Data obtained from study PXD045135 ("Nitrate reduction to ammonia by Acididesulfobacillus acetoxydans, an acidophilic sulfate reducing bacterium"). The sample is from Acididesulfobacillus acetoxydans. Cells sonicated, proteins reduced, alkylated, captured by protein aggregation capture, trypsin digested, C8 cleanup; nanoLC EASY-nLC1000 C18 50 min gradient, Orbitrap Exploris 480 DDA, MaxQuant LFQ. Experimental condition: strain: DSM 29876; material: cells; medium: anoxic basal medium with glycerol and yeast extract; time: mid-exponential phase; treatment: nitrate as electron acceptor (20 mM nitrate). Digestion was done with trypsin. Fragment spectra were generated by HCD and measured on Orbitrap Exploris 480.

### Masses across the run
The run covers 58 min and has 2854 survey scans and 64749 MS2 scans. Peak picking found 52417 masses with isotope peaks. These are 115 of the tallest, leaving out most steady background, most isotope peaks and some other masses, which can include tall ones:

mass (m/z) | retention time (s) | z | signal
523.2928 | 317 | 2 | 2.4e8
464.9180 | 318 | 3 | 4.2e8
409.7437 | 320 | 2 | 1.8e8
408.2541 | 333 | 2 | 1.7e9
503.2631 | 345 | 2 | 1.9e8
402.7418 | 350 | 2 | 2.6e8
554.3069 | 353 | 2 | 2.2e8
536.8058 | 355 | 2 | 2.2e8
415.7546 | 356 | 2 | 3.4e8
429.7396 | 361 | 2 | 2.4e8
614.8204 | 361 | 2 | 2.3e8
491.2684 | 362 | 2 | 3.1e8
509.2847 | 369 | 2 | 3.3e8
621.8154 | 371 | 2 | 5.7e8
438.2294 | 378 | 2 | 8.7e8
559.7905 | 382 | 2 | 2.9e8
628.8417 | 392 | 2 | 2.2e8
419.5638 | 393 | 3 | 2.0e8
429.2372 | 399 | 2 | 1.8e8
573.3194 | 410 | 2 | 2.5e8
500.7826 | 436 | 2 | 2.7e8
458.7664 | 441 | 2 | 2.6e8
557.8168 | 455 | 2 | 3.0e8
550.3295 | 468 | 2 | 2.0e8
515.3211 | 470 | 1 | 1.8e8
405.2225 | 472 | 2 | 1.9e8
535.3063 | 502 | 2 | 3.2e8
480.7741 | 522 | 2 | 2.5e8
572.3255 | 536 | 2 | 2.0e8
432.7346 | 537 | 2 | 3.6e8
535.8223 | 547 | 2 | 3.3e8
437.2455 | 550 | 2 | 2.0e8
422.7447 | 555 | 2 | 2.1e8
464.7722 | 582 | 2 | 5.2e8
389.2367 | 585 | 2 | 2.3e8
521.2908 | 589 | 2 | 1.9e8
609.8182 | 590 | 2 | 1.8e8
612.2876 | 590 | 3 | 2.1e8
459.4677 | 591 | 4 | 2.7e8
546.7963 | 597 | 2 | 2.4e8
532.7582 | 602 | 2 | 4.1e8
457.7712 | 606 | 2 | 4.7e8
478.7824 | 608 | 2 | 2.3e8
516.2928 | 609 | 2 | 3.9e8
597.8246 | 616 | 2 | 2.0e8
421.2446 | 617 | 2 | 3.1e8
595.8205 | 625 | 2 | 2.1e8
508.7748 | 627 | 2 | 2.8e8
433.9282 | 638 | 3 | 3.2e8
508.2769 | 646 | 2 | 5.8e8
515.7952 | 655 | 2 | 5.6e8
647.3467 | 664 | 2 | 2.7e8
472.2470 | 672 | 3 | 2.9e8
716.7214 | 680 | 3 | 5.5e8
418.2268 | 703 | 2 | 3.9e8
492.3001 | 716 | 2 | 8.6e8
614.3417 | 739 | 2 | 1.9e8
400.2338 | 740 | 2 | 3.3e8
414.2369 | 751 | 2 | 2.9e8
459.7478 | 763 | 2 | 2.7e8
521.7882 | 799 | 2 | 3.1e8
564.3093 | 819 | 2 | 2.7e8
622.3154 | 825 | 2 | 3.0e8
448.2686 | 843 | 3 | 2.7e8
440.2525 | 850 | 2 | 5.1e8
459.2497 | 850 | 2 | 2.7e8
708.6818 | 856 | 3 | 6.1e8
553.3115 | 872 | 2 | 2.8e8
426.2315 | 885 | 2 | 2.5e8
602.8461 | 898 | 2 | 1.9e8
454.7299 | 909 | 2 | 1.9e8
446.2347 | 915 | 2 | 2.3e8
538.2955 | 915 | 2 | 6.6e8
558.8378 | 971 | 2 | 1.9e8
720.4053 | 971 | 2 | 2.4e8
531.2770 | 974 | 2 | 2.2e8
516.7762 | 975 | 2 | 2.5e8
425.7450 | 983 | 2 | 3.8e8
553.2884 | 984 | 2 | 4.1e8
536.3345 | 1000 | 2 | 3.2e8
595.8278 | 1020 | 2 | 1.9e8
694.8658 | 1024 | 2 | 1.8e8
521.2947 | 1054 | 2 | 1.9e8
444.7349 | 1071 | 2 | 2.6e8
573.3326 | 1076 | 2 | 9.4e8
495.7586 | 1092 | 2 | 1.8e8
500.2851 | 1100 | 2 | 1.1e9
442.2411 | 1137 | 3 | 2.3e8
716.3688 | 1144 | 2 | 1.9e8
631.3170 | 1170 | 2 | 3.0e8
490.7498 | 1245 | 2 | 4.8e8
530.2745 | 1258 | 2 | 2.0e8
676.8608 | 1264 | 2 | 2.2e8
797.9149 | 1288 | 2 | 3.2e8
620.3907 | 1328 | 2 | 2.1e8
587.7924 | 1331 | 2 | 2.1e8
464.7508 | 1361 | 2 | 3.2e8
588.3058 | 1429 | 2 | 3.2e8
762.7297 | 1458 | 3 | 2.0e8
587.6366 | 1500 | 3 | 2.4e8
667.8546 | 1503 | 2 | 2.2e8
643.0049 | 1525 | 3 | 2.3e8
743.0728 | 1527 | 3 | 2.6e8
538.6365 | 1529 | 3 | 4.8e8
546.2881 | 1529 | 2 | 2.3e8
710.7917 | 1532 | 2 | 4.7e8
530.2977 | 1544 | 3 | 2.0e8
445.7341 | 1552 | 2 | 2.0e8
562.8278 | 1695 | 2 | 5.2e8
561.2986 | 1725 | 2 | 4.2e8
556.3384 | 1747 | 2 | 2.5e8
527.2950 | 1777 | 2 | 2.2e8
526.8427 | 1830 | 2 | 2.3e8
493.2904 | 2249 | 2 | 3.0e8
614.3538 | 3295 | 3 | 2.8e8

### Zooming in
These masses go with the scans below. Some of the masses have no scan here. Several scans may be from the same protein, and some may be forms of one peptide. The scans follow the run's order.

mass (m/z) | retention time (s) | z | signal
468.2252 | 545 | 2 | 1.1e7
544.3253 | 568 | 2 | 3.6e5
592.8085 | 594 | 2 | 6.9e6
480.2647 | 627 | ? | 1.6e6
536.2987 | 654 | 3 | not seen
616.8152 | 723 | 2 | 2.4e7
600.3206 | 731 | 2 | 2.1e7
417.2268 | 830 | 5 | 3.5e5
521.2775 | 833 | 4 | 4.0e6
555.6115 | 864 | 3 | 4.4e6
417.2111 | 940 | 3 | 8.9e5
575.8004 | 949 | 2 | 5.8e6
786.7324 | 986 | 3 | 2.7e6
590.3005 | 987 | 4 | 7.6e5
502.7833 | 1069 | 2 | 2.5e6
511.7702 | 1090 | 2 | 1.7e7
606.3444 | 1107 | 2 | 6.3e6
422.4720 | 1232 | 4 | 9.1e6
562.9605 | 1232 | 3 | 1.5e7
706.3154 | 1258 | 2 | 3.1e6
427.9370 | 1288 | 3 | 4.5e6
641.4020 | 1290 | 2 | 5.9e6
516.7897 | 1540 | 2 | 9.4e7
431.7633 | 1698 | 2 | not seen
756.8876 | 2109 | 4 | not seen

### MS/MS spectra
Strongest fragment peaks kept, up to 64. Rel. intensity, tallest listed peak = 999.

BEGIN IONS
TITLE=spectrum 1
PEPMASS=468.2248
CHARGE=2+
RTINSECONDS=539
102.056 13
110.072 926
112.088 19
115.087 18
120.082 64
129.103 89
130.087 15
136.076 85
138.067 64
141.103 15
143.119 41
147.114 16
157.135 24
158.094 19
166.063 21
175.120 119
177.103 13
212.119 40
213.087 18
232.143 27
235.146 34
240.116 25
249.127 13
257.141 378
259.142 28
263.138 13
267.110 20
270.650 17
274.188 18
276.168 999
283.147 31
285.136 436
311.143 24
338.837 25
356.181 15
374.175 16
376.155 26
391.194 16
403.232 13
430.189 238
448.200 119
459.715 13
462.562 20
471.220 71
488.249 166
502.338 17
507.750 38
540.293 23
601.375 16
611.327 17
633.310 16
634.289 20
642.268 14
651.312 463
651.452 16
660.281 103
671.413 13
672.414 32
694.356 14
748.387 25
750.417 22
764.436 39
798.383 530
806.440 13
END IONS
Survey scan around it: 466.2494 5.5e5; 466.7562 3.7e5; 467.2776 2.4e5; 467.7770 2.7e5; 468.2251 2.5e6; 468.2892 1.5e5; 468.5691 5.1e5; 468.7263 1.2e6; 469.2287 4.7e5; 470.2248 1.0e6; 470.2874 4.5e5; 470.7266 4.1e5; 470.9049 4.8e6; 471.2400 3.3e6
ID: HFYPDTR 99%
Assigned peaks: 175.120 [y1 +R], 276.168 [y2 +T], 391.194 [y3 +D], 488.249 [y4 +P], 651.312 [y5 +Y], 798.383 [y6 +F], 285.136 [b2 +HF], 448.200 [b3 +Y], 660.281 [b5 +PD], 158.094 [y1-NH3], 259.142 [y2-NH3], 471.220 [y4-NH3], 634.289 [y5-NH3], 430.189 [b3-H2O], 642.268 [b5-H2O], 257.141 [a2], 459.715 [parent-NH3^2+], 213.087 [int PD], 283.147 [int FY-CO], 311.143 [int FY], 376.155 [int YPD], 110.072 [immonium H], 112.088 [immonium R-NH3], 120.082 [immonium F], 136.076 [immonium Y]

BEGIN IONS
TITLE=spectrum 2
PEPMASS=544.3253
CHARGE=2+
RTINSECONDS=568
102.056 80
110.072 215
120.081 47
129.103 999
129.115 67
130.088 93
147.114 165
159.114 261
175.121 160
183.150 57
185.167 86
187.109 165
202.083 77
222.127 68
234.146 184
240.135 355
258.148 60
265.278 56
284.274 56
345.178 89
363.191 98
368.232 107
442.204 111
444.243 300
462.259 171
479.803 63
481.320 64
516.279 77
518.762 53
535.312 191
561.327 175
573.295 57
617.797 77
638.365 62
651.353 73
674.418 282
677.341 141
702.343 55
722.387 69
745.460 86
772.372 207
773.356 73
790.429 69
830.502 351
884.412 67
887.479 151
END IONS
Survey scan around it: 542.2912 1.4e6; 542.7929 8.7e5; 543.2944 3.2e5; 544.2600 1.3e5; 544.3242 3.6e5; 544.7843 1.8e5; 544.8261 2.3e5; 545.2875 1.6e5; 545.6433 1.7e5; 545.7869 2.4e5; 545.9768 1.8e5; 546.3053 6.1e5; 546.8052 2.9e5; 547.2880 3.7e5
ID: EKGVLVVESK 99%
Assigned peaks: 147.114 [y1 +K], 234.146 [y2 +S], 363.191 [y3 +E], 462.259 [y4 +V], 561.327 [y5 +V], 674.418 [y6 +L], 830.502 [y8 +GV], 479.803 [y9^2+ +K], 258.148 [b2 +EK], 129.103 [y1-H2O], 130.088 [y1-NH3], 345.178 [y3-H2O], 444.243 [y4-H2O], 240.135 [b2-H2O], 102.056 [a1], 535.312 [parent-H2O^2+]

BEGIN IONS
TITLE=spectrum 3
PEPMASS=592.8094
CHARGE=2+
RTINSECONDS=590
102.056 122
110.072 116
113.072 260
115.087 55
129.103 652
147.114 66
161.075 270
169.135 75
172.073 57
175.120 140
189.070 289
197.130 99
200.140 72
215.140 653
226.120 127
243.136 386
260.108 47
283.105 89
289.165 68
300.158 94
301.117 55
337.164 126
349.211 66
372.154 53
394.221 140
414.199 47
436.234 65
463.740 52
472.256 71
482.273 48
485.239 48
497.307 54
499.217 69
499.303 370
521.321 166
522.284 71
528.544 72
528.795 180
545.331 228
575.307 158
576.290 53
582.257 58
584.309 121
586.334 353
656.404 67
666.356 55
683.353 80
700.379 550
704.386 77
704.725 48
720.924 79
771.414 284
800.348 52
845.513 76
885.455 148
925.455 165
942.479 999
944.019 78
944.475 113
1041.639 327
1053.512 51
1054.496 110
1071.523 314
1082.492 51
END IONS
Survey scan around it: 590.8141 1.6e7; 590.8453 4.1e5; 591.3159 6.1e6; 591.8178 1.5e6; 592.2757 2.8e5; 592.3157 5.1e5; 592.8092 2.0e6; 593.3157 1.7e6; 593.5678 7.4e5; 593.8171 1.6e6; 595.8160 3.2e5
ID: IEGNANSPLNR 99%
Assigned peaks: 175.120 [y1 +R], 289.165 [y2 +N], 499.303 [y4 +PL], 586.334 [y5 +S], 700.379 [y6 +N], 771.414 [y7 +A], 885.455 [y8 +N], 942.479 [y9 +G], 1071.523 [y10 +E], 243.136 [b2 +IE], 300.158 [b3 +G], 414.199 [b4 +N], 485.239 [b5 +A], 482.273 [y4-NH3], 683.353 [y6-NH3], 925.455 [y9-NH3], 1053.512 [y10-H2O], 1054.496 [y10-NH3], 582.257 [b6-NH3], 215.140 [a2], 172.073 [int GN], 283.105 [int EGN-H2O], 301.117 [int EGN], 372.154 [int EGNA], 102.056 [immonium E]
Probable second peptide in the scan: GMAPQGTDTAEAAKPVTAKPVTTK/4 at m/z 593.32, with 147.114 [y1], 189.070 [b2], 260.108 [b3], 349.211 [y3], 545.331 [y5], 845.513 [y8], 1041.639 [y10]

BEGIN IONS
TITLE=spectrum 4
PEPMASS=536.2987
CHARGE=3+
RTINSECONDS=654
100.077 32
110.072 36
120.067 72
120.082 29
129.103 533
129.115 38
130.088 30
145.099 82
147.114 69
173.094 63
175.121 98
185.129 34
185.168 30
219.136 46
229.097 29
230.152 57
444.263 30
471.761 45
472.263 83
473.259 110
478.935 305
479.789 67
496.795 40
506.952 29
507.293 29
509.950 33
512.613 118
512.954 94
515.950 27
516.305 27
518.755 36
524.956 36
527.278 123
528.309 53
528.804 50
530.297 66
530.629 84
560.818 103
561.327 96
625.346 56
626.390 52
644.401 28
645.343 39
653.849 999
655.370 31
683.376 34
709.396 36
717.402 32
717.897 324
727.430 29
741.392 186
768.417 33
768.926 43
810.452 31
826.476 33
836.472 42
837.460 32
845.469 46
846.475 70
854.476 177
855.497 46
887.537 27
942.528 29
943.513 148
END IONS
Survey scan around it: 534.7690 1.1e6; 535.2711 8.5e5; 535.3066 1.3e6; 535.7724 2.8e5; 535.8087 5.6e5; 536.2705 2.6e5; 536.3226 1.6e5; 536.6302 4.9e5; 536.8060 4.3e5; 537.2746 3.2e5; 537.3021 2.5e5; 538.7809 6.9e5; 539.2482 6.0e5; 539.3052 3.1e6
ID: ATKGEQTFTQAIRR 99%
Assigned peaks: 175.121 [y1 +R], 496.795 [y8^2+], 560.818 [y9^2+ +Q], 625.346 [y10^2+ +E], 653.849 [y11^2+ +G], 717.897 [y12^2+ +K], 478.935 [y12^3+], 768.417 [y13^2+ +T], 173.094 [b2 +AT], 626.390 [y5-NH3], 727.430 [y6-NH3], 645.343 [y11-NH3^2+], 709.396 [y12-NH3^2+], 145.099 [a2], 530.297 [parent-H2O^3+], 530.629 [parent-NH3^3+], 120.082 [immonium F], 129.115 [immonium R]

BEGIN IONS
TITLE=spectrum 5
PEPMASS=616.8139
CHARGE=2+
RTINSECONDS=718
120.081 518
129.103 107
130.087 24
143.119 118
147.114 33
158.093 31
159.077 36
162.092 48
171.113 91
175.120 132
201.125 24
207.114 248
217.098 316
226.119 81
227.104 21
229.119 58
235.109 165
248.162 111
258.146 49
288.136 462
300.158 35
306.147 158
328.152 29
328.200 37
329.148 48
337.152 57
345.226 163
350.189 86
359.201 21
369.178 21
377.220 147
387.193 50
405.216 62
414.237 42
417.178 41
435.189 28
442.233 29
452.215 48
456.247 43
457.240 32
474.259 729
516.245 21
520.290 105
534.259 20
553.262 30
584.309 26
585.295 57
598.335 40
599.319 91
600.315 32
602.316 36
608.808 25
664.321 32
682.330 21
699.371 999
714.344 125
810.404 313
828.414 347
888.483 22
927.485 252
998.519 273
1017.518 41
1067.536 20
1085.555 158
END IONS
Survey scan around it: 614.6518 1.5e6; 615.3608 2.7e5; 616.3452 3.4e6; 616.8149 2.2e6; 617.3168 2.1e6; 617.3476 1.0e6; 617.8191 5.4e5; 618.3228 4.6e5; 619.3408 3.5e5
ID: FSAVEPQPETK 99%
Assigned peaks: 147.114 [y1 +K], 248.162 [y2 +T], 474.259 [y4 +PE], 602.316 [y5 +Q], 699.371 [y6 +P], 350.189 [y6^2+], 828.414 [y7 +E], 927.485 [y8 +V], 998.519 [y9 +A], 1085.555 [y10 +S], 235.109 [b2 +FS], 306.147 [b3 +A], 405.216 [b4 +V], 534.259 [b5 +E], 129.103 [y1-H2O], 130.087 [y1-NH3], 456.247 [y4-H2O], 584.309 [y5-H2O], 585.295 [y5-NH3], 810.404 [y7-H2O], 1067.536 [y10-H2O], 217.098 [b2-H2O], 288.136 [b3-H2O], 516.245 [b5-H2O], 207.114 [a2], 377.220 [a4], 143.119 [int AV-CO], 159.077 [int SA], 171.113 [int AV], 201.125 [int VE-CO], 226.119 [int PQ], 227.104 [int EP], 229.119 [int VE], 258.146 [int SAV], 300.158 [int AVE], 328.152 [int PET], 452.215 [int EPQP], 553.262 [int PQPET], 120.081 [immonium F]

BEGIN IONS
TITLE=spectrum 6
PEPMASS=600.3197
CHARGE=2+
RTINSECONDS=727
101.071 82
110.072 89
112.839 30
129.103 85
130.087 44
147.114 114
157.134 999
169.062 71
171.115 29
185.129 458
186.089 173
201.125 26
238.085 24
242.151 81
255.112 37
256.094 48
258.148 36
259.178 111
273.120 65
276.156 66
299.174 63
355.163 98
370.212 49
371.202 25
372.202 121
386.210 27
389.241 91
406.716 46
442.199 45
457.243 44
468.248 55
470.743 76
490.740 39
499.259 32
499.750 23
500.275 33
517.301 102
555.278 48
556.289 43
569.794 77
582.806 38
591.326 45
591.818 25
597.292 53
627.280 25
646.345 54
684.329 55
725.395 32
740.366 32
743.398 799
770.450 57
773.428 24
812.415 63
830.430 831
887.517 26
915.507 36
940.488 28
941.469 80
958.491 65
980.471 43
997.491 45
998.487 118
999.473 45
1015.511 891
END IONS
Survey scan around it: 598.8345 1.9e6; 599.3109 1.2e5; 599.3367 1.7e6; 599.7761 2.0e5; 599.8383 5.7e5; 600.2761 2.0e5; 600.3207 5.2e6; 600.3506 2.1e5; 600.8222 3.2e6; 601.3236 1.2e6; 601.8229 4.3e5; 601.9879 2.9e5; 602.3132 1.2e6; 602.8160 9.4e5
ID: ALGQSPEQLEK 99%
Assigned peaks: 147.114 [y1 +K], 276.156 [y2 +E], 389.241 [y3 +L], 517.301 [y4 +Q], 646.345 [y5 +E], 743.398 [y6 +P], 372.202 [y6^2+], 830.430 [y7 +S], 958.491 [y8 +Q], 1015.511 [y9 +G], 185.129 [b2 +AL], 242.151 [b3 +G], 370.212 [b4 +Q], 457.243 [b5 +S], 129.103 [y1-H2O], 130.087 [y1-NH3], 258.148 [y2-H2O], 500.275 [y4-NH3], 812.415 [y7-H2O], 406.716 [y7-H2O^2+], 941.469 [y8-NH3], 470.743 [y8-H2O^2+], 998.487 [y9-NH3], 499.259 [y9-H2O^2+], 499.750 [y9-NH3^2+], 556.289 [y10-NH3^2+], 157.134 [a2], 171.115 [int LG], 186.089 [int GQ], 255.112 [int GQS-H2O], 273.120 [int GQS], 299.174 [int LGQ], 355.163 [int PEQ], 442.199 [int QSPE], 468.248 [int PEQL], 597.292 [int PEQLE], 101.071 [immonium Q]

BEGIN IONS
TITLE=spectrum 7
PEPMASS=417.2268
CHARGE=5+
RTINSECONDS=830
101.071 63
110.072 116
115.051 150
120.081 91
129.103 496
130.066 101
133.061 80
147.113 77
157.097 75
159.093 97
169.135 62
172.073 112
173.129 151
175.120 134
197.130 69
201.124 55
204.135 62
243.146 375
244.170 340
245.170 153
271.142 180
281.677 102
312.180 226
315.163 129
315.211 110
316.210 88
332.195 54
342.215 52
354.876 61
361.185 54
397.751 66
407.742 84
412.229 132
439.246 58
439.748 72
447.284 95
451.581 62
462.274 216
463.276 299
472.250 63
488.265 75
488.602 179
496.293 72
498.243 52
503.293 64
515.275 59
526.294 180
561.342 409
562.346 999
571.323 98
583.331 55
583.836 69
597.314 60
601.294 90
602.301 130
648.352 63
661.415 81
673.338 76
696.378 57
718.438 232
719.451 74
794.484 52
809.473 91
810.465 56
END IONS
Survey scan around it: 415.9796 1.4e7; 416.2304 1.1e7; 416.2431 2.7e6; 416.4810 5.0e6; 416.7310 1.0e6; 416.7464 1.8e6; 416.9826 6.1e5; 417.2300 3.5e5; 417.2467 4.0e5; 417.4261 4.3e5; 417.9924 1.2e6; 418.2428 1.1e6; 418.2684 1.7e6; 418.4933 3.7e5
ID: GAEHPHLAQKPEVWAVQGK 60%
Assigned peaks: 147.113 [y1 +K], 204.135 [y2 +G], 332.195 [y3 +Q], 571.323 [y10^2+], 129.103 [y1-H2O], 315.163 [y3-NH3], 101.071 [a2], 110.072 [immonium H], 159.093 [immonium W]

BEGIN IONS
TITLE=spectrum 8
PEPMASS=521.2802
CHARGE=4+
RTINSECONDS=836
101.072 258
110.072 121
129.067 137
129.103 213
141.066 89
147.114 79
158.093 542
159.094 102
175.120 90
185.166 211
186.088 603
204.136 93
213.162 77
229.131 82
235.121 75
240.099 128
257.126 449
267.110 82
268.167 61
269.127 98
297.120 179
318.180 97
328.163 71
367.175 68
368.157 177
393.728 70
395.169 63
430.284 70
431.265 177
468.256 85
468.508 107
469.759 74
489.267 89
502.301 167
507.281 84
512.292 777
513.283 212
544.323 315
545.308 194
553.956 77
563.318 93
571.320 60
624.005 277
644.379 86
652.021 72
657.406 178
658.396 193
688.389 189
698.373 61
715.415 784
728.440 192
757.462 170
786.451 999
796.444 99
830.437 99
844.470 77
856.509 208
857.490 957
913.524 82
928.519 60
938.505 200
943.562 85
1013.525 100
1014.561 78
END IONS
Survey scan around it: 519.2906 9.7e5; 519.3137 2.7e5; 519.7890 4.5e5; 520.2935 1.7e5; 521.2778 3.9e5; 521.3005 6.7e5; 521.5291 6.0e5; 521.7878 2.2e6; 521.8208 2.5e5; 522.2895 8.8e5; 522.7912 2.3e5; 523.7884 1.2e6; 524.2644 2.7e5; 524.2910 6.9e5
ID: GAEHPHLAQKPEVWAVQGK 99%
Assigned peaks: 147.114 [y1 +K], 204.136 [y2 +G], 431.265 [y4 +VQ], 502.301 [y5 +A], 688.389 [y6 +W], 1013.525 [y9 +PEV], 507.281 [y9^2+], 571.320 [y10^2+ +K], 844.470 [y15^2+], 563.318 [y15^3+], 652.021 [y17^3+ +EH], 489.267 [y17^4+], 129.067 [b2 +GA], 395.169 [b4 +EH], 129.103 [y1-H2O], 240.099 [b3-H2O], 101.072 [a2], 367.175 [a4], 110.072 [immonium H], 159.094 [immonium W]
Probable second peptide in the scan: NAAAGLNLGGGK/2 at m/z 521.79, with 186.088 [b2], 257.126 [b3], 318.180 [y4], 328.163 [b4], 545.308 [y6], 658.396 [y7], 715.415 [y8], 786.451 [y9], 857.490 [y10]

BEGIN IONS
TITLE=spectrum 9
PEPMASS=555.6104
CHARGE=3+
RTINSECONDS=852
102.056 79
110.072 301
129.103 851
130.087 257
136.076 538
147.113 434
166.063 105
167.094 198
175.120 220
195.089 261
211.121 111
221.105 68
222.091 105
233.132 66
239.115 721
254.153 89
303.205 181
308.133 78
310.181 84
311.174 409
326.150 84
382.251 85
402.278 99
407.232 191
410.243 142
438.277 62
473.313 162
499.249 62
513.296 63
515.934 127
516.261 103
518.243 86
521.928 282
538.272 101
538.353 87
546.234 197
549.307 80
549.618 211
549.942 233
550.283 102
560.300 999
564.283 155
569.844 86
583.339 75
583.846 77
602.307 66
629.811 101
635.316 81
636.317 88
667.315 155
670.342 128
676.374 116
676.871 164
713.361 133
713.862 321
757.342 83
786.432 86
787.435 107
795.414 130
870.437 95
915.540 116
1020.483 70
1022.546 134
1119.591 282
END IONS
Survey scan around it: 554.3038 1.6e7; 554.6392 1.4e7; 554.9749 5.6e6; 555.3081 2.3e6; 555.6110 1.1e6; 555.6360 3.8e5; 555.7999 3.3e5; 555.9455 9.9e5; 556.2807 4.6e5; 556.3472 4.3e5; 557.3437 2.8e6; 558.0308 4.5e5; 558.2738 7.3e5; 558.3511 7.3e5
ID: THSGYPGGLKEMPYK 99%
Assigned peaks: 147.113 [y1 +K], 310.181 [y2 +Y], 407.232 [y3 +P], 538.272 [y4 +M], 667.315 [y5 +E], 795.414 [y6 +K], 1022.546 [y9 +GGL], 1119.591 [y10 +P], 560.300 [y10^2+], 670.342 [y12^2+ +GY], 713.862 [y13^2+ +S], 521.928 [y14^3+ +H], 239.115 [b2 +TH], 326.150 [b3 +S], 546.234 [b5 +GY], 564.283 [b11^2+], 129.103 [y1-H2O], 130.087 [y1-NH3], 221.105 [b2-H2O], 308.133 [b3-H2O], 211.121 [a2], 102.056 [immonium E], 110.072 [immonium H], 136.076 [immonium Y]

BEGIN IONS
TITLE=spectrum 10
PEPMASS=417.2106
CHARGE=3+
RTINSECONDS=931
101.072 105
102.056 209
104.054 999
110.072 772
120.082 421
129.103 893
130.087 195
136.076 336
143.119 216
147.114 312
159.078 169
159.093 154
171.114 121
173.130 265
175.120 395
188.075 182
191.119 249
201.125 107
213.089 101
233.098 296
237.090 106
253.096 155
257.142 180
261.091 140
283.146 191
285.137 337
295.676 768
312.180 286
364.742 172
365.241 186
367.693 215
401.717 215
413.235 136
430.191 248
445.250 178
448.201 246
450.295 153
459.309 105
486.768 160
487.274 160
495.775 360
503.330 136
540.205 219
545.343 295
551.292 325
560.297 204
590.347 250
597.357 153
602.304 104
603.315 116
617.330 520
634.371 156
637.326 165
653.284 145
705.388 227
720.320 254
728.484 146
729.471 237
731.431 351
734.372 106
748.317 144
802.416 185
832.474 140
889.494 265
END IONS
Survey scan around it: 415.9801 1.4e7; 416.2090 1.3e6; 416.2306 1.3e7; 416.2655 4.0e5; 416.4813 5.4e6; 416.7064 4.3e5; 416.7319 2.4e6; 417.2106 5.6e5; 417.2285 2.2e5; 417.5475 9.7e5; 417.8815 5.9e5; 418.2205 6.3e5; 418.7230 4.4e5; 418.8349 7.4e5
Against scan 1, this peptide measures about 314.17 Da heavier. Recurring here: scan 1's b2 and b3. Shifted by that mass: scan 1's y2 to 590.347 (y4 here).
ID: HFYPDTRWK 95%
Assigned peaks: 147.114 [y1 +K], 590.347 [y4 +TRW], 295.676 [y4^2+], 401.717 [y6^2+ +PD], 285.137 [b2 +HF], 448.201 [b3 +Y], 129.103 [y1-H2O], 130.087 [y1-NH3], 430.191 [b3-H2O], 257.142 [a2], 110.072 [immonium H], 120.082 [immonium F], 136.076 [immonium Y], 159.093 [immonium W]

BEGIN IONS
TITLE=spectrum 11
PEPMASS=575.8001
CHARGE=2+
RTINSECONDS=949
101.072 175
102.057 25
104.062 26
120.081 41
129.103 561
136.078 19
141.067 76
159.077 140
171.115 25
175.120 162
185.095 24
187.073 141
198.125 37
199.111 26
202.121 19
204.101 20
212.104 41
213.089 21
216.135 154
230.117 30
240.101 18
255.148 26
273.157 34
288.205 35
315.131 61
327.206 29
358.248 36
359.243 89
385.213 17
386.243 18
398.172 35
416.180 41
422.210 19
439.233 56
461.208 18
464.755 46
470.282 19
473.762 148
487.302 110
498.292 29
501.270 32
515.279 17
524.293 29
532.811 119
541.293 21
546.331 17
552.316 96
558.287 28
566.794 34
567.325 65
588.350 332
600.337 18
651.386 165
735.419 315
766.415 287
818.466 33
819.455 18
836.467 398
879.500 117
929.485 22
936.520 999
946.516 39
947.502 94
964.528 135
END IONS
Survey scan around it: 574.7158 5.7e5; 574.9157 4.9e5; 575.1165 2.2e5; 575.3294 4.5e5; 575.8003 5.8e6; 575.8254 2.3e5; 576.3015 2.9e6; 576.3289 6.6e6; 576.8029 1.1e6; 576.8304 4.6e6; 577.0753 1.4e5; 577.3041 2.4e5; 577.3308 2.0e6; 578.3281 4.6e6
ID: GEQTFTQAIR 99%
Assigned peaks: 175.120 [y1 +R], 288.205 [y2 +I], 359.243 [y3 +A], 487.302 [y4 +Q], 588.350 [y5 +T], 735.419 [y6 +F], 836.467 [y7 +T], 964.528 [y8 +Q], 187.073 [b2 +GE], 315.131 [b3 +Q], 416.180 [b4 +T], 946.516 [y8-H2O], 947.502 [y8-NH3], 473.762 [y8-H2O^2+], 398.172 [b4-H2O], 159.077 [a2], 566.794 [parent-H2O^2+], 101.072 [immonium Q], 102.057 [immonium E], 120.081 [immonium F]
Probable second peptide in the scan: SKGLDVIYTR/2 at m/z 576.33, with 216.135 [b2], 273.157 [b3], 386.243 [b4], 439.233 [y3], 501.270 [b5], 552.316 [y4], 600.337 [b6], 651.386 [y5], 766.415 [y6], 879.500 [y7], 936.520 [y8]

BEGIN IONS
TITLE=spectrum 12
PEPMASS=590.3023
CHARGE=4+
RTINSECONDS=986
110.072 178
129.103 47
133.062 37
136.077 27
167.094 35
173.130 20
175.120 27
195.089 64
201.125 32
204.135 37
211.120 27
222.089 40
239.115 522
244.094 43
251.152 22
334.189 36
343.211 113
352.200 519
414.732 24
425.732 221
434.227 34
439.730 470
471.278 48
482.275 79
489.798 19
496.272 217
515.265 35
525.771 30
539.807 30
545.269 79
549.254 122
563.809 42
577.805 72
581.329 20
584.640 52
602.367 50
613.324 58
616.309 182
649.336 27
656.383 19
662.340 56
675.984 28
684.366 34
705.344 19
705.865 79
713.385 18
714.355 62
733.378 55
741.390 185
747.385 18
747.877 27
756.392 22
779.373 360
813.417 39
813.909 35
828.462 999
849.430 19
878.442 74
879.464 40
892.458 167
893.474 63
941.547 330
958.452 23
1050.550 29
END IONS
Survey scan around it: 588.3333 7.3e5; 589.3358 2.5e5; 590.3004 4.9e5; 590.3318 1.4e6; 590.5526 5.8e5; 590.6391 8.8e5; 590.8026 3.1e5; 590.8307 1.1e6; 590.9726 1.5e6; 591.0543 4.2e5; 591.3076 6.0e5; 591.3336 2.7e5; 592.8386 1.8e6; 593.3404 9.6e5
ID: ISGEVHRLPGYSNTNALDTEGK 90%
Assigned peaks: 204.135 [y2 +GK], 167.094 [y3^2+ +E], 434.227 [y4 +T], 549.254 [y5 +D], 662.340 [y6 +L], 733.378 [y7 +A], 201.125 [b2 +IS], 705.865 [b13^2+], 756.392 [b14^2+ +T], 813.417 [b15^2+ +N], 129.103 [y1-H2O], 747.385 [b14-H2O^2+], 747.877 [b14-NH3^2+], 173.130 [a2], 110.072 [immonium H], 136.077 [immonium Y]
Probable second peptide in the scan: LRDEGIGHLYASDAPR/3 at m/z 590.64, with 175.120 [y1], 343.211 [y3], 545.269 [y5], 616.309 [y6], 741.390 [b7], 779.373 [y7], 892.458 [y8]

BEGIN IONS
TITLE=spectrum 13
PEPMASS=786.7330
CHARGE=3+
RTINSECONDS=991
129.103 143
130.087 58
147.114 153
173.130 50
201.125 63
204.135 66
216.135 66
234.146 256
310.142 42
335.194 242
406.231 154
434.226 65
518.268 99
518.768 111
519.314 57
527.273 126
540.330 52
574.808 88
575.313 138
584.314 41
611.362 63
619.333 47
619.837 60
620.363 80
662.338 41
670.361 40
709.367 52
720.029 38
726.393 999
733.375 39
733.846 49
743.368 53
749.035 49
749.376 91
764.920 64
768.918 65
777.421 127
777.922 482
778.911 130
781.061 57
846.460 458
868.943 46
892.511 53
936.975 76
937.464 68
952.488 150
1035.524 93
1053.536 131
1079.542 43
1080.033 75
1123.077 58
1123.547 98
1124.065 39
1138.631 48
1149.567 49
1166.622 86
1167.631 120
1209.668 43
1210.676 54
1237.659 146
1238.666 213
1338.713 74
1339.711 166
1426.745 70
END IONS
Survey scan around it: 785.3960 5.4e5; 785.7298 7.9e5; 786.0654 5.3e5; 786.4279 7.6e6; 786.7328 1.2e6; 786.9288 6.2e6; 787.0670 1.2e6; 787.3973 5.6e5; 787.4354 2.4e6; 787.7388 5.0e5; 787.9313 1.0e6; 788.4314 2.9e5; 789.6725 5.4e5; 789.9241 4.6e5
The same neutral mass as scan 12, at another charge and at about the same time. The peaks in common include that scan's b2, y2, y4, y6 and y7.
ID: ISGEVHRLPGYSNTNALDTEGK 90%
Assigned peaks: 147.114 [y1 +K], 204.135 [y2 +G], 434.226 [y4 +TE], 662.338 [y6 +LD], 733.375 [y7 +A], 733.846 [y14^2+], 936.975 [y17^2+ +HRL], 1079.542 [y20^2+ +GEV], 720.029 [y20^3+], 749.035 [y21^3+ +S], 201.125 [b2 +IS], 892.511 [b8], 129.103 [y1-H2O], 130.087 [y1-NH3], 173.130 [a2], 781.061 [parent-NH3^3+], 749.376 [y21^3+ iso1]
Probable second peptide in the scan: RGNIVADPETLATSK/2 at m/z 786.43, with 234.146 [y2], 335.194 [y3], 406.231 [y4], 519.314 [y5], 540.330 [b5], 611.362 [b6], 620.363 [y6], 726.393 [b7], 846.460 [y8], 952.488 [b9], 1053.536 [b10], 1166.622 [b11], 1237.659 [b12], 1338.713 [b13]

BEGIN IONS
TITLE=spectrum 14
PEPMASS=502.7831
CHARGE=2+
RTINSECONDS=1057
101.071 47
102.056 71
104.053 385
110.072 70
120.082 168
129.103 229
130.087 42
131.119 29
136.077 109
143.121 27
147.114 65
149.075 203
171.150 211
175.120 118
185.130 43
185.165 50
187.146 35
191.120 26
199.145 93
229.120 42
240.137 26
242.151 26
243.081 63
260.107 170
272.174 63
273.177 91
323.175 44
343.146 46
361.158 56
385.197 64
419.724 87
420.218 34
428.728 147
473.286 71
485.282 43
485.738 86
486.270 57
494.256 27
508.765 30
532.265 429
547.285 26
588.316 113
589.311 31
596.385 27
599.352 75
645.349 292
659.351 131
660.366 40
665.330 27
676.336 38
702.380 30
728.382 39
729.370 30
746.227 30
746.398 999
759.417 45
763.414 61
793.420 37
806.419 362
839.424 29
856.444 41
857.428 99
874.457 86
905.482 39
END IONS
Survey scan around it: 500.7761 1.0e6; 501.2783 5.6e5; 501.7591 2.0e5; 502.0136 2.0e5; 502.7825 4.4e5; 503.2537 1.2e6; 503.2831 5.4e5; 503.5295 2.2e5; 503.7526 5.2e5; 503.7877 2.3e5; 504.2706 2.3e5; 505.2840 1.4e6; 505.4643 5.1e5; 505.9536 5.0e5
ID: VVFADVQAR 99%
Assigned peaks: 175.120 [y1 +R], 473.286 [y4 +VQA], 588.316 [y5 +D], 659.351 [y6 +A], 806.419 [y7 +F], 905.482 [y8 +V], 199.145 [b2 +VV], 171.150 [a2], 101.071 [immonium Q], 120.082 [immonium F]

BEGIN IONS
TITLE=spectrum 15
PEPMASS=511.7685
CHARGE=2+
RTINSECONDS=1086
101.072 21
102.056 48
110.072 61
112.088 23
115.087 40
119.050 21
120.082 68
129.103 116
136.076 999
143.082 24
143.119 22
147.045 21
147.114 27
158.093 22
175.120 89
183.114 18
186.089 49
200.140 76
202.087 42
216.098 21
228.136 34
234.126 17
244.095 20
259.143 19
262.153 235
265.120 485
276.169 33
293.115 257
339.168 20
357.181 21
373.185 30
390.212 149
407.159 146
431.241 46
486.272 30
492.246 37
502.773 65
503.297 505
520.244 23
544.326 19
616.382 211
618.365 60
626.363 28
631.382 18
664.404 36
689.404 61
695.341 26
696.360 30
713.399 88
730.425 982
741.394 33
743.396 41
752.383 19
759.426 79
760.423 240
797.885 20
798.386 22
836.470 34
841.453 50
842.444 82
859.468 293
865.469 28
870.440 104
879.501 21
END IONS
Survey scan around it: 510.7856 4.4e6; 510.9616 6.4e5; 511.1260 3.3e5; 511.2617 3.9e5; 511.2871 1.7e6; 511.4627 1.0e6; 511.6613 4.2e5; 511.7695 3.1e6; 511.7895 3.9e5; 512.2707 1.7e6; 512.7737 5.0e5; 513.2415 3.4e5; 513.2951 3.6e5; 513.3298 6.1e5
ID: YENILNTR 99%
Assigned peaks: 175.120 [y1 +R], 276.169 [y2 +T], 390.212 [y3 +N], 503.297 [y4 +L], 616.382 [y5 +I], 730.425 [y6 +N], 859.468 [y7 +E], 293.115 [b2 +YE], 407.159 [b3 +N], 520.244 [b4 +I], 158.093 [y1-NH3], 259.143 [y2-NH3], 373.185 [y3-NH3], 486.272 [y4-NH3], 713.399 [y6-NH3], 841.453 [y7-H2O], 842.444 [y7-NH3], 265.120 [a2], 492.246 [a4], 200.140 [int NI-CO], 216.098 [int NT], 228.136 [int NI], 244.095 [int EN], 339.168 [int ENI-H2O], 357.181 [int ENI], 102.056 [immonium E], 112.088 [immonium R-NH3], 136.076 [immonium Y]

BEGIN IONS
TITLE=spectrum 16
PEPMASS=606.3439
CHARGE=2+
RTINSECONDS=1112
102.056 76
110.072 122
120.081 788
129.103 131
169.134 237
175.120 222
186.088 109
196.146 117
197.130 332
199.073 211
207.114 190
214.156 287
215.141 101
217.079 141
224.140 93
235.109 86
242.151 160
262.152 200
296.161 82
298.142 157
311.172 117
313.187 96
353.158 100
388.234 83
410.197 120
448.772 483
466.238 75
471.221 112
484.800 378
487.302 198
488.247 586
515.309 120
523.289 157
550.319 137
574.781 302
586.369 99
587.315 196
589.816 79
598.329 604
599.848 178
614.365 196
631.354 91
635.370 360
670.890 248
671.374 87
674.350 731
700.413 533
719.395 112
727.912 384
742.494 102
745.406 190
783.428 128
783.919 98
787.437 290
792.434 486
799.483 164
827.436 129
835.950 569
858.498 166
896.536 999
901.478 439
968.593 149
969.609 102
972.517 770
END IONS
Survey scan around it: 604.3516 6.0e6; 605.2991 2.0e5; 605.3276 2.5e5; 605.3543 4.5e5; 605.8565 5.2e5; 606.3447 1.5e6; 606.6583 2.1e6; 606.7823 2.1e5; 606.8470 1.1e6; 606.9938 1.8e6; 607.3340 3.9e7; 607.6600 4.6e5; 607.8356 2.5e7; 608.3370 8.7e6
ID: ESVPVNVVVNR 99%
Assigned peaks: 175.120 [y1 +R], 388.234 [y3 +VN], 487.302 [y4 +V], 586.369 [y5 +V], 700.413 [y6 +N], 799.483 [y7 +V], 896.536 [y8 +P], 448.772 [y8^2+], 199.073 [b2-H2O], 298.142 [b3-H2O], 102.056 [a1], 311.172 [int PVN]
Probable second peptide in the scan: QLANLSVPESR/2 at m/z 607.33, with 242.151 [b2], 262.152 [y2], 313.187 [b3], 488.247 [y4], 587.315 [y5], 674.350 [y6], 787.437 [y7], 901.478 [y8], 972.517 [y9]

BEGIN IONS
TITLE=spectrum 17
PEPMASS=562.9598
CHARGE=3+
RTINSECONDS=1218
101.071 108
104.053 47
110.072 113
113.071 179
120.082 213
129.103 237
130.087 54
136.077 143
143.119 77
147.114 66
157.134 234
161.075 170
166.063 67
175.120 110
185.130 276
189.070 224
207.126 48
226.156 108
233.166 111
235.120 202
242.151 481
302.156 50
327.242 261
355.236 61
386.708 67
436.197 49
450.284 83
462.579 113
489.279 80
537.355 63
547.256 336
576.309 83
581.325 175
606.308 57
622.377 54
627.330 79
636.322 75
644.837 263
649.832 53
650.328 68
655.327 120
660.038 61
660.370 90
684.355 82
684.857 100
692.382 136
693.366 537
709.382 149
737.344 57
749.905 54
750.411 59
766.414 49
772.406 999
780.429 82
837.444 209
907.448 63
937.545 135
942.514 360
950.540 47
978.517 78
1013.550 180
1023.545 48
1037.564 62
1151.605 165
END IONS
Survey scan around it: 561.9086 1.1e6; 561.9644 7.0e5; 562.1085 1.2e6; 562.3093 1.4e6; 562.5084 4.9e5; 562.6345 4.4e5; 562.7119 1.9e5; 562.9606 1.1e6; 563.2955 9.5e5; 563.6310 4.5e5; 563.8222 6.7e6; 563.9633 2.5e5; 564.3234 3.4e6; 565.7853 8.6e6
ID: GMLPHNSLGAQMFRK 99%
Assigned peaks: 147.114 [y1 +K], 450.284 [y3 +FR], 581.325 [y4 +M], 709.382 [y5 +Q], 780.429 [y6 +A], 837.444 [y7 +G], 950.540 [y8 +L], 1037.564 [y9 +S], 1151.605 [y10 +N], 576.309 [y10^2+], 644.837 [y11^2+ +H], 693.366 [y12^2+ +P], 462.579 [y12^3+], 749.905 [y13^2+ +L], 189.070 [b2 +GM], 302.156 [b3 +L], 737.344 [b7], 907.448 [b9 +LG], 129.103 [y1-H2O], 130.087 [y1-NH3], 636.322 [y11-NH3^2+], 684.355 [y12-H2O^2+], 684.857 [y12-NH3^2+], 161.075 [a2], 242.151 [int LGA], 436.197 [int PHNS], 101.071 [immonium Q], 104.053 [immonium M], 110.072 [immonium H], 120.082 [immonium F], 750.411 [y13^2+ iso1]

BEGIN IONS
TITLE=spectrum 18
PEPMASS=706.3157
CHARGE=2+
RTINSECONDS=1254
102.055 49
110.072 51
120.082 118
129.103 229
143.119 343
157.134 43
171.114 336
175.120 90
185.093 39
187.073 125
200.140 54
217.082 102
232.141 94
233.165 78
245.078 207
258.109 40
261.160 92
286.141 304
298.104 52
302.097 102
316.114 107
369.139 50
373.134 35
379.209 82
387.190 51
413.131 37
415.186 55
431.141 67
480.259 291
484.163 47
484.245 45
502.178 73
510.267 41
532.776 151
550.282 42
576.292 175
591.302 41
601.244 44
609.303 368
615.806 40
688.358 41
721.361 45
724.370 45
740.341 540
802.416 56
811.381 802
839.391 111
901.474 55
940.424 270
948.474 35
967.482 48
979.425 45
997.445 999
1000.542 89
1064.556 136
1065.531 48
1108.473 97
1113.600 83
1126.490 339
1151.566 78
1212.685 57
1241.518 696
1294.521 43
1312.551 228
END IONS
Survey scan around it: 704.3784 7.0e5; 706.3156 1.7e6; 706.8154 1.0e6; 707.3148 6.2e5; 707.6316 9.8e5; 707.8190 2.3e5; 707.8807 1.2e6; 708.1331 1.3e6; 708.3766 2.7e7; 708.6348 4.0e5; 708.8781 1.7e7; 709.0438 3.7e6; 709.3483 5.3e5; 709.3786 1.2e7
ID: VADEGEAMETFGR 99%
Assigned peaks: 175.120 [y1 +R], 232.141 [y2 +G], 379.209 [y3 +F], 480.259 [y4 +T], 609.303 [y5 +E], 740.341 [y6 +M], 811.381 [y7 +A], 940.424 [y8 +E], 997.445 [y9 +G], 1126.490 [y10 +E], 1241.518 [y11 +D], 1312.551 [y12 +A], 171.114 [b2 +VA], 286.141 [b3 +D], 415.186 [b4 +E], 601.244 [b6 +GE], 979.425 [y9-H2O], 1108.473 [y10-H2O], 143.119 [a2], 387.190 [a4], 187.073 [int AD], 217.082 [int DE-CO], 245.078 [int DE], 258.109 [int GEA], 298.104 [int ADE-H2O], 302.097 [int DEG], 316.114 [int ADE], 431.141 [int DEGE], 102.055 [immonium E], 120.082 [immonium F]

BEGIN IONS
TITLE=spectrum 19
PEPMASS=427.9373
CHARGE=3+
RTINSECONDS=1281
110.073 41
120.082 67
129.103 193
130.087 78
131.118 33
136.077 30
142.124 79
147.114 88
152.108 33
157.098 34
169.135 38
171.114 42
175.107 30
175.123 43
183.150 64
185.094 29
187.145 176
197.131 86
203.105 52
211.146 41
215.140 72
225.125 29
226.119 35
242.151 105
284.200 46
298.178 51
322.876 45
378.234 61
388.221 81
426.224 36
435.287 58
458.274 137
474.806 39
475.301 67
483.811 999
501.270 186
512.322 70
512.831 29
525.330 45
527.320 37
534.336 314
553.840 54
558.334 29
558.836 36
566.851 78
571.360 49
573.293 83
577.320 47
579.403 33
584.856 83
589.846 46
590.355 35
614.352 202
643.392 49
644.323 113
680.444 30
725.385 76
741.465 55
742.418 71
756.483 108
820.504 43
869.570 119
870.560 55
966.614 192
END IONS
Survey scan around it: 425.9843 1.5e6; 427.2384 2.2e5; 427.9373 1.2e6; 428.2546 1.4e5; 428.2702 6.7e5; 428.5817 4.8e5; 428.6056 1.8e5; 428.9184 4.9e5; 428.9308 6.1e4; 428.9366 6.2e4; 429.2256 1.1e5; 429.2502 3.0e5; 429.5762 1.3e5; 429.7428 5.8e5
ID: LTTPLIRVPGSK 99%
Assigned peaks: 147.114 [y1 +K], 388.221 [y4 +PGS], 643.392 [y6 +RV], 756.483 [y7 +I], 869.570 [y8 +L], 435.287 [y8^2+], 966.614 [y9 +P], 483.811 [y9^2+], 322.876 [y9^3+], 534.336 [y10^2+ +T], 584.856 [y11^2+ +T], 215.140 [b2 +LT], 129.103 [y1-H2O], 130.087 [y1-NH3], 474.806 [y9-H2O^2+], 475.301 [y9-NH3^2+], 525.330 [y10-H2O^2+], 197.131 [b2-H2O], 298.178 [b3-H2O], 187.145 [a2], 183.150 [int PL-CO], 185.094 [int TT-H2O], 203.105 [int TT], 211.146 [int PL], 579.403 [int PLIRV]

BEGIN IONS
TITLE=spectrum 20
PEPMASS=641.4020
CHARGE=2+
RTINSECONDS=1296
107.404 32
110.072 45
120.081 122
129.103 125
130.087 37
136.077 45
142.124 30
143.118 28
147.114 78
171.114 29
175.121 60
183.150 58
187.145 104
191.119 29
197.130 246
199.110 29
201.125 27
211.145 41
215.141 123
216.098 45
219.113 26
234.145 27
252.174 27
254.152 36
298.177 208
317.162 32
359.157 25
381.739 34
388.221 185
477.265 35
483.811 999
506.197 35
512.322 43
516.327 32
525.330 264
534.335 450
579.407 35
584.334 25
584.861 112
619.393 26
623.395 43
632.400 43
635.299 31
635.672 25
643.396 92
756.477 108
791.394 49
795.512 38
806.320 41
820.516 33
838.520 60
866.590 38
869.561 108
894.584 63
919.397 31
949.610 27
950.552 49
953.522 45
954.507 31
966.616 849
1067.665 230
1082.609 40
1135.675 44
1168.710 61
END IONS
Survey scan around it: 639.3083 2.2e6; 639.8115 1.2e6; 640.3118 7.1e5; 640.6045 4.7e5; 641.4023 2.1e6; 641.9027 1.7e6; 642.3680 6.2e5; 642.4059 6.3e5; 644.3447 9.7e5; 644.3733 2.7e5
Same neutral mass as scan 19, at another charge and at about the same time. Shared peaks include that scan's y4, y6, y7, y8, y9, y9^2+, y10^2+ and y11^2+.
ID: LTTPLIRVPGSK 99%
Assigned peaks: 147.114 [y1 +K], 234.145 [y2 +S], 388.221 [y4 +PG], 643.396 [y6 +RV], 756.477 [y7 +I], 869.561 [y8 +L], 966.616 [y9 +P], 483.811 [y9^2+], 1067.665 [y10 +T], 534.335 [y10^2+], 1168.710 [y11 +T], 584.861 [y11^2+], 215.141 [b2 +LT], 795.512 [b7], 894.584 [b8 +V], 129.103 [y1-H2O], 130.087 [y1-NH3], 525.330 [y10-H2O^2+], 197.130 [b2-H2O], 298.177 [b3-H2O], 187.145 [a2], 866.590 [a8], 632.400 [parent-H2O^2+], 171.114 [int TP-CO], 183.150 [int PL-CO], 199.110 [int TP], 211.145 [int PL], 254.152 [int VPG]

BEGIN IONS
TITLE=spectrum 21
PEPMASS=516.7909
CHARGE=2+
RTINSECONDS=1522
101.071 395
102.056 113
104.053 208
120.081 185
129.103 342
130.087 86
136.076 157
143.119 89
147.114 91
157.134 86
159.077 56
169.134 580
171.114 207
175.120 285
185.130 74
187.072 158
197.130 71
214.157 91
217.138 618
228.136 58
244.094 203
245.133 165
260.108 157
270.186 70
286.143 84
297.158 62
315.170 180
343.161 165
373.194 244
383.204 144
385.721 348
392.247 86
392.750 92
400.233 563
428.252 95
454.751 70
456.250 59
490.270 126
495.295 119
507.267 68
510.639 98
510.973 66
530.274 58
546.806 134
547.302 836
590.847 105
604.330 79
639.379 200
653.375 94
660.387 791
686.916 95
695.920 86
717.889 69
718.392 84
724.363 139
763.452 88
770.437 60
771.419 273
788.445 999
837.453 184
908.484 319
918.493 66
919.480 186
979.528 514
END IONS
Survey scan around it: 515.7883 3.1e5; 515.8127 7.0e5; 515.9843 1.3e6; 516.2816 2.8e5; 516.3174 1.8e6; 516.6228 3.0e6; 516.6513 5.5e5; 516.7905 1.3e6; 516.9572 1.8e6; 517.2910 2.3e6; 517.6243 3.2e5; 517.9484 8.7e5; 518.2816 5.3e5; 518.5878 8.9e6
ID: LMQIFPQR 99%
Assigned peaks: 175.120 [y1 +R], 400.233 [y3 +PQ], 547.302 [y4 +F], 660.387 [y5 +I], 788.445 [y6 +Q], 919.480 [y7 +M], 245.133 [b2 +LM], 373.194 [b3 +Q], 383.204 [y3-NH3], 530.274 [y4-NH3], 771.419 [y6-NH3], 217.138 [a2], 260.108 [int MQ], 101.071 [immonium Q], 104.053 [immonium M], 120.081 [immonium F]
Probable second peptide in the scan: IGEGVIAALNDKGYK/3 at m/z 516.62, with 147.114 [y1], 171.114 [b2], 456.250 [b5], 495.295 [y4], 724.363 [y6], 837.453 [y7], 908.484 [y8], 979.528 [y9]

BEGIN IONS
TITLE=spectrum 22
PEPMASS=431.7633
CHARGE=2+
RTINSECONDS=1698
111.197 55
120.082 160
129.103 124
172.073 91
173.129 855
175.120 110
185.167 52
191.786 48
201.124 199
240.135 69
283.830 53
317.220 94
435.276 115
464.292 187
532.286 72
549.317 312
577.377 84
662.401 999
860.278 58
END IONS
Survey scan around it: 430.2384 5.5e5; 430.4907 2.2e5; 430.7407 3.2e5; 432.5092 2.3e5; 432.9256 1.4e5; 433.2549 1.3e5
ID: TVLNFLR 98%
Assigned peaks: 175.120 [y1 +R], 435.276 [y3 +FL], 549.317 [y4 +N], 662.401 [y5 +L], 201.124 [b2 +TV], 532.286 [y4-NH3], 173.129 [a2], 120.082 [immonium F]

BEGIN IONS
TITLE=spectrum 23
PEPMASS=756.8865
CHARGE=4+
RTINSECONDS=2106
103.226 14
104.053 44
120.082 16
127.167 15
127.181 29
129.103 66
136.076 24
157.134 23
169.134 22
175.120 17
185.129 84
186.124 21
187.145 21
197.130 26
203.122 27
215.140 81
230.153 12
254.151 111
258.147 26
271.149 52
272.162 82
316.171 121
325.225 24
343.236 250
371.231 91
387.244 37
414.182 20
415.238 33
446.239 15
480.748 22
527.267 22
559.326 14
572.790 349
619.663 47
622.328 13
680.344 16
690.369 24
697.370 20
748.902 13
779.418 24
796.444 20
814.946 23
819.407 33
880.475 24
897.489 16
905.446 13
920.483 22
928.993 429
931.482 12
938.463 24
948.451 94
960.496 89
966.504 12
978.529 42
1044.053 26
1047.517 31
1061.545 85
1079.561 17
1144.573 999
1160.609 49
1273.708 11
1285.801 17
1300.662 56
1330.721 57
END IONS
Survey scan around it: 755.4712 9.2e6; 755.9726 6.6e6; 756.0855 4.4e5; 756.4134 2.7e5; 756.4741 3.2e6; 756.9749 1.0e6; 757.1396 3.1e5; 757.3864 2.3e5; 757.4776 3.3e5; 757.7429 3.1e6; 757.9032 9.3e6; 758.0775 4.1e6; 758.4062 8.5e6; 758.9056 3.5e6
ID: SIADKAEGKPGVIFPAFSDYGLEEAVEGK 60%
Assigned peaks: 931.482 [y9], 272.162 [b3 +SIA], 258.147 [b5^2+ +DK], 1047.517 [b20^2+], 129.103 [y1-H2O], 186.124 [y2-H2O], 254.151 [b3-H2O], 120.082 [immonium F], 136.076 [immonium Y]
Probable second peptide in the scan: IAMVPMANLGLVTPEGSWTKR/3 at m/z 757.74, with 175.120 [y1], 185.129 [b2], 316.171 [b3], 415.238 [b4], 960.496 [y8], 1160.609 [y10]

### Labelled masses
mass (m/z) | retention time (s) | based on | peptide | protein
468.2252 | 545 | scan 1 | HFYPDTR | Nitrate reductase (A0A8S0WZB7)
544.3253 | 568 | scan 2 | EKGVLVVESK | Nitrate reductase (A0A8S0WZB7)
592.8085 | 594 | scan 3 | IEGNANSPLNR | Nitrate reductase (A0A8S0WZB7)
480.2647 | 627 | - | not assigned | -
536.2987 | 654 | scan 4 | ATKGEQTFTQAIRR | Nitrate reductase (A0A8S0WZB7)
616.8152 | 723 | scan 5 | FSAVEPQPETK | Nitrate reductase (A0A8S0WZB7)
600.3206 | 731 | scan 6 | ALGQSPEQLEK | Nitrate reductase (A0A8S0WZB7)
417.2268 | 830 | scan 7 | GAEHPHLAQKPEVWAVQGK (uncertain) | rplM, if the peptide is right
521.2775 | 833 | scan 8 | GAEHPHLAQKPEVWAVQGK | rplM
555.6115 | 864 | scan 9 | THSGYPGGLKEMPYK | rplM
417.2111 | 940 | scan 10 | HFYPDTRWK | Nitrate reductase (A0A8S0WZB7)
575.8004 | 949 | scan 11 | GEQTFTQAIR | Nitrate reductase (A0A8S0WZB7)
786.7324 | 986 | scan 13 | ISGEVHRLPGYSNTNALDTEGK | Nitrate reductase (A0A8S0WZB7)
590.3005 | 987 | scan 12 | ISGEVHRLPGYSNTNALDTEGK | Nitrate reductase (A0A8S0WZB7)
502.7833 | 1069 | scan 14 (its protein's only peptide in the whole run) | VVFADVQAR | coaE (rests on one peptide)
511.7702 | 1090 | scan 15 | YENILNTR | Nitrate reductase (A0A8S0WZB7)
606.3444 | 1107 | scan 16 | ESVPVNVVVNR | CobQ/CobB/MinD/ParA nucleotide binding domain protein (A0A8S0X160)
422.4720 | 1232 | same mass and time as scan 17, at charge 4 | GMLPHNSLGAQMFRK | rplM
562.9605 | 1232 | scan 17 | GMLPHNSLGAQMFRK | rplM
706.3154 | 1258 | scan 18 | VADEGEAMETFGR | CobQ/CobB/MinD/ParA nucleotide binding domain protein (A0A8S0X160)
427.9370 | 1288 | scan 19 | LTTPLIRVPGSK | Nitrate reductase (A0A8S0WZB7)
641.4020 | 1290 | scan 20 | LTTPLIRVPGSK | Nitrate reductase (A0A8S0WZB7)
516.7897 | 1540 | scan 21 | LMQIFPQR | rplM
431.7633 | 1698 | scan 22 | TVLNFLR | CobQ/CobB/MinD/ParA nucleotide binding domain protein (A0A8S0X160)
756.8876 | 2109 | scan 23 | SIADKAEGKPGVIFPAFSDYGLEEAVEGK (uncertain) | Nitrate reductase (A0A8S0WZB7), if the peptide is right

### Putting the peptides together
- Scans 1, 2, 3, 4, 5, 6, 10, 11, 12, 13, 15, 19 and 20: 11 peptides of Nitrate reductase (DEACI_2562, A0A8S0WZB7). These scans cover residues 52-62, 82-93, 307-328, 401-408, 537-545, 602-612, 653-666, 675-685 and 689-698 of its 889 residues. Scan 23 may belong here too.
- Scans 8, 9, 17 and 21: 4 peptides of Large ribosomal subunit protein uL13 (rplM, A0A8S0XVB5). These scans cover residues 76-90, 92-99, 107-121 and 127-145 of its 150 residues. Scan 7 may belong here too.
- Scans 16, 18 and 22: 3 peptides of CobQ/CobB/MinD/ParA nucleotide binding domain protein (DEACI_0253, A0A8S0X160). These scans cover residues 147-153 and 184-207 of its 287 residues.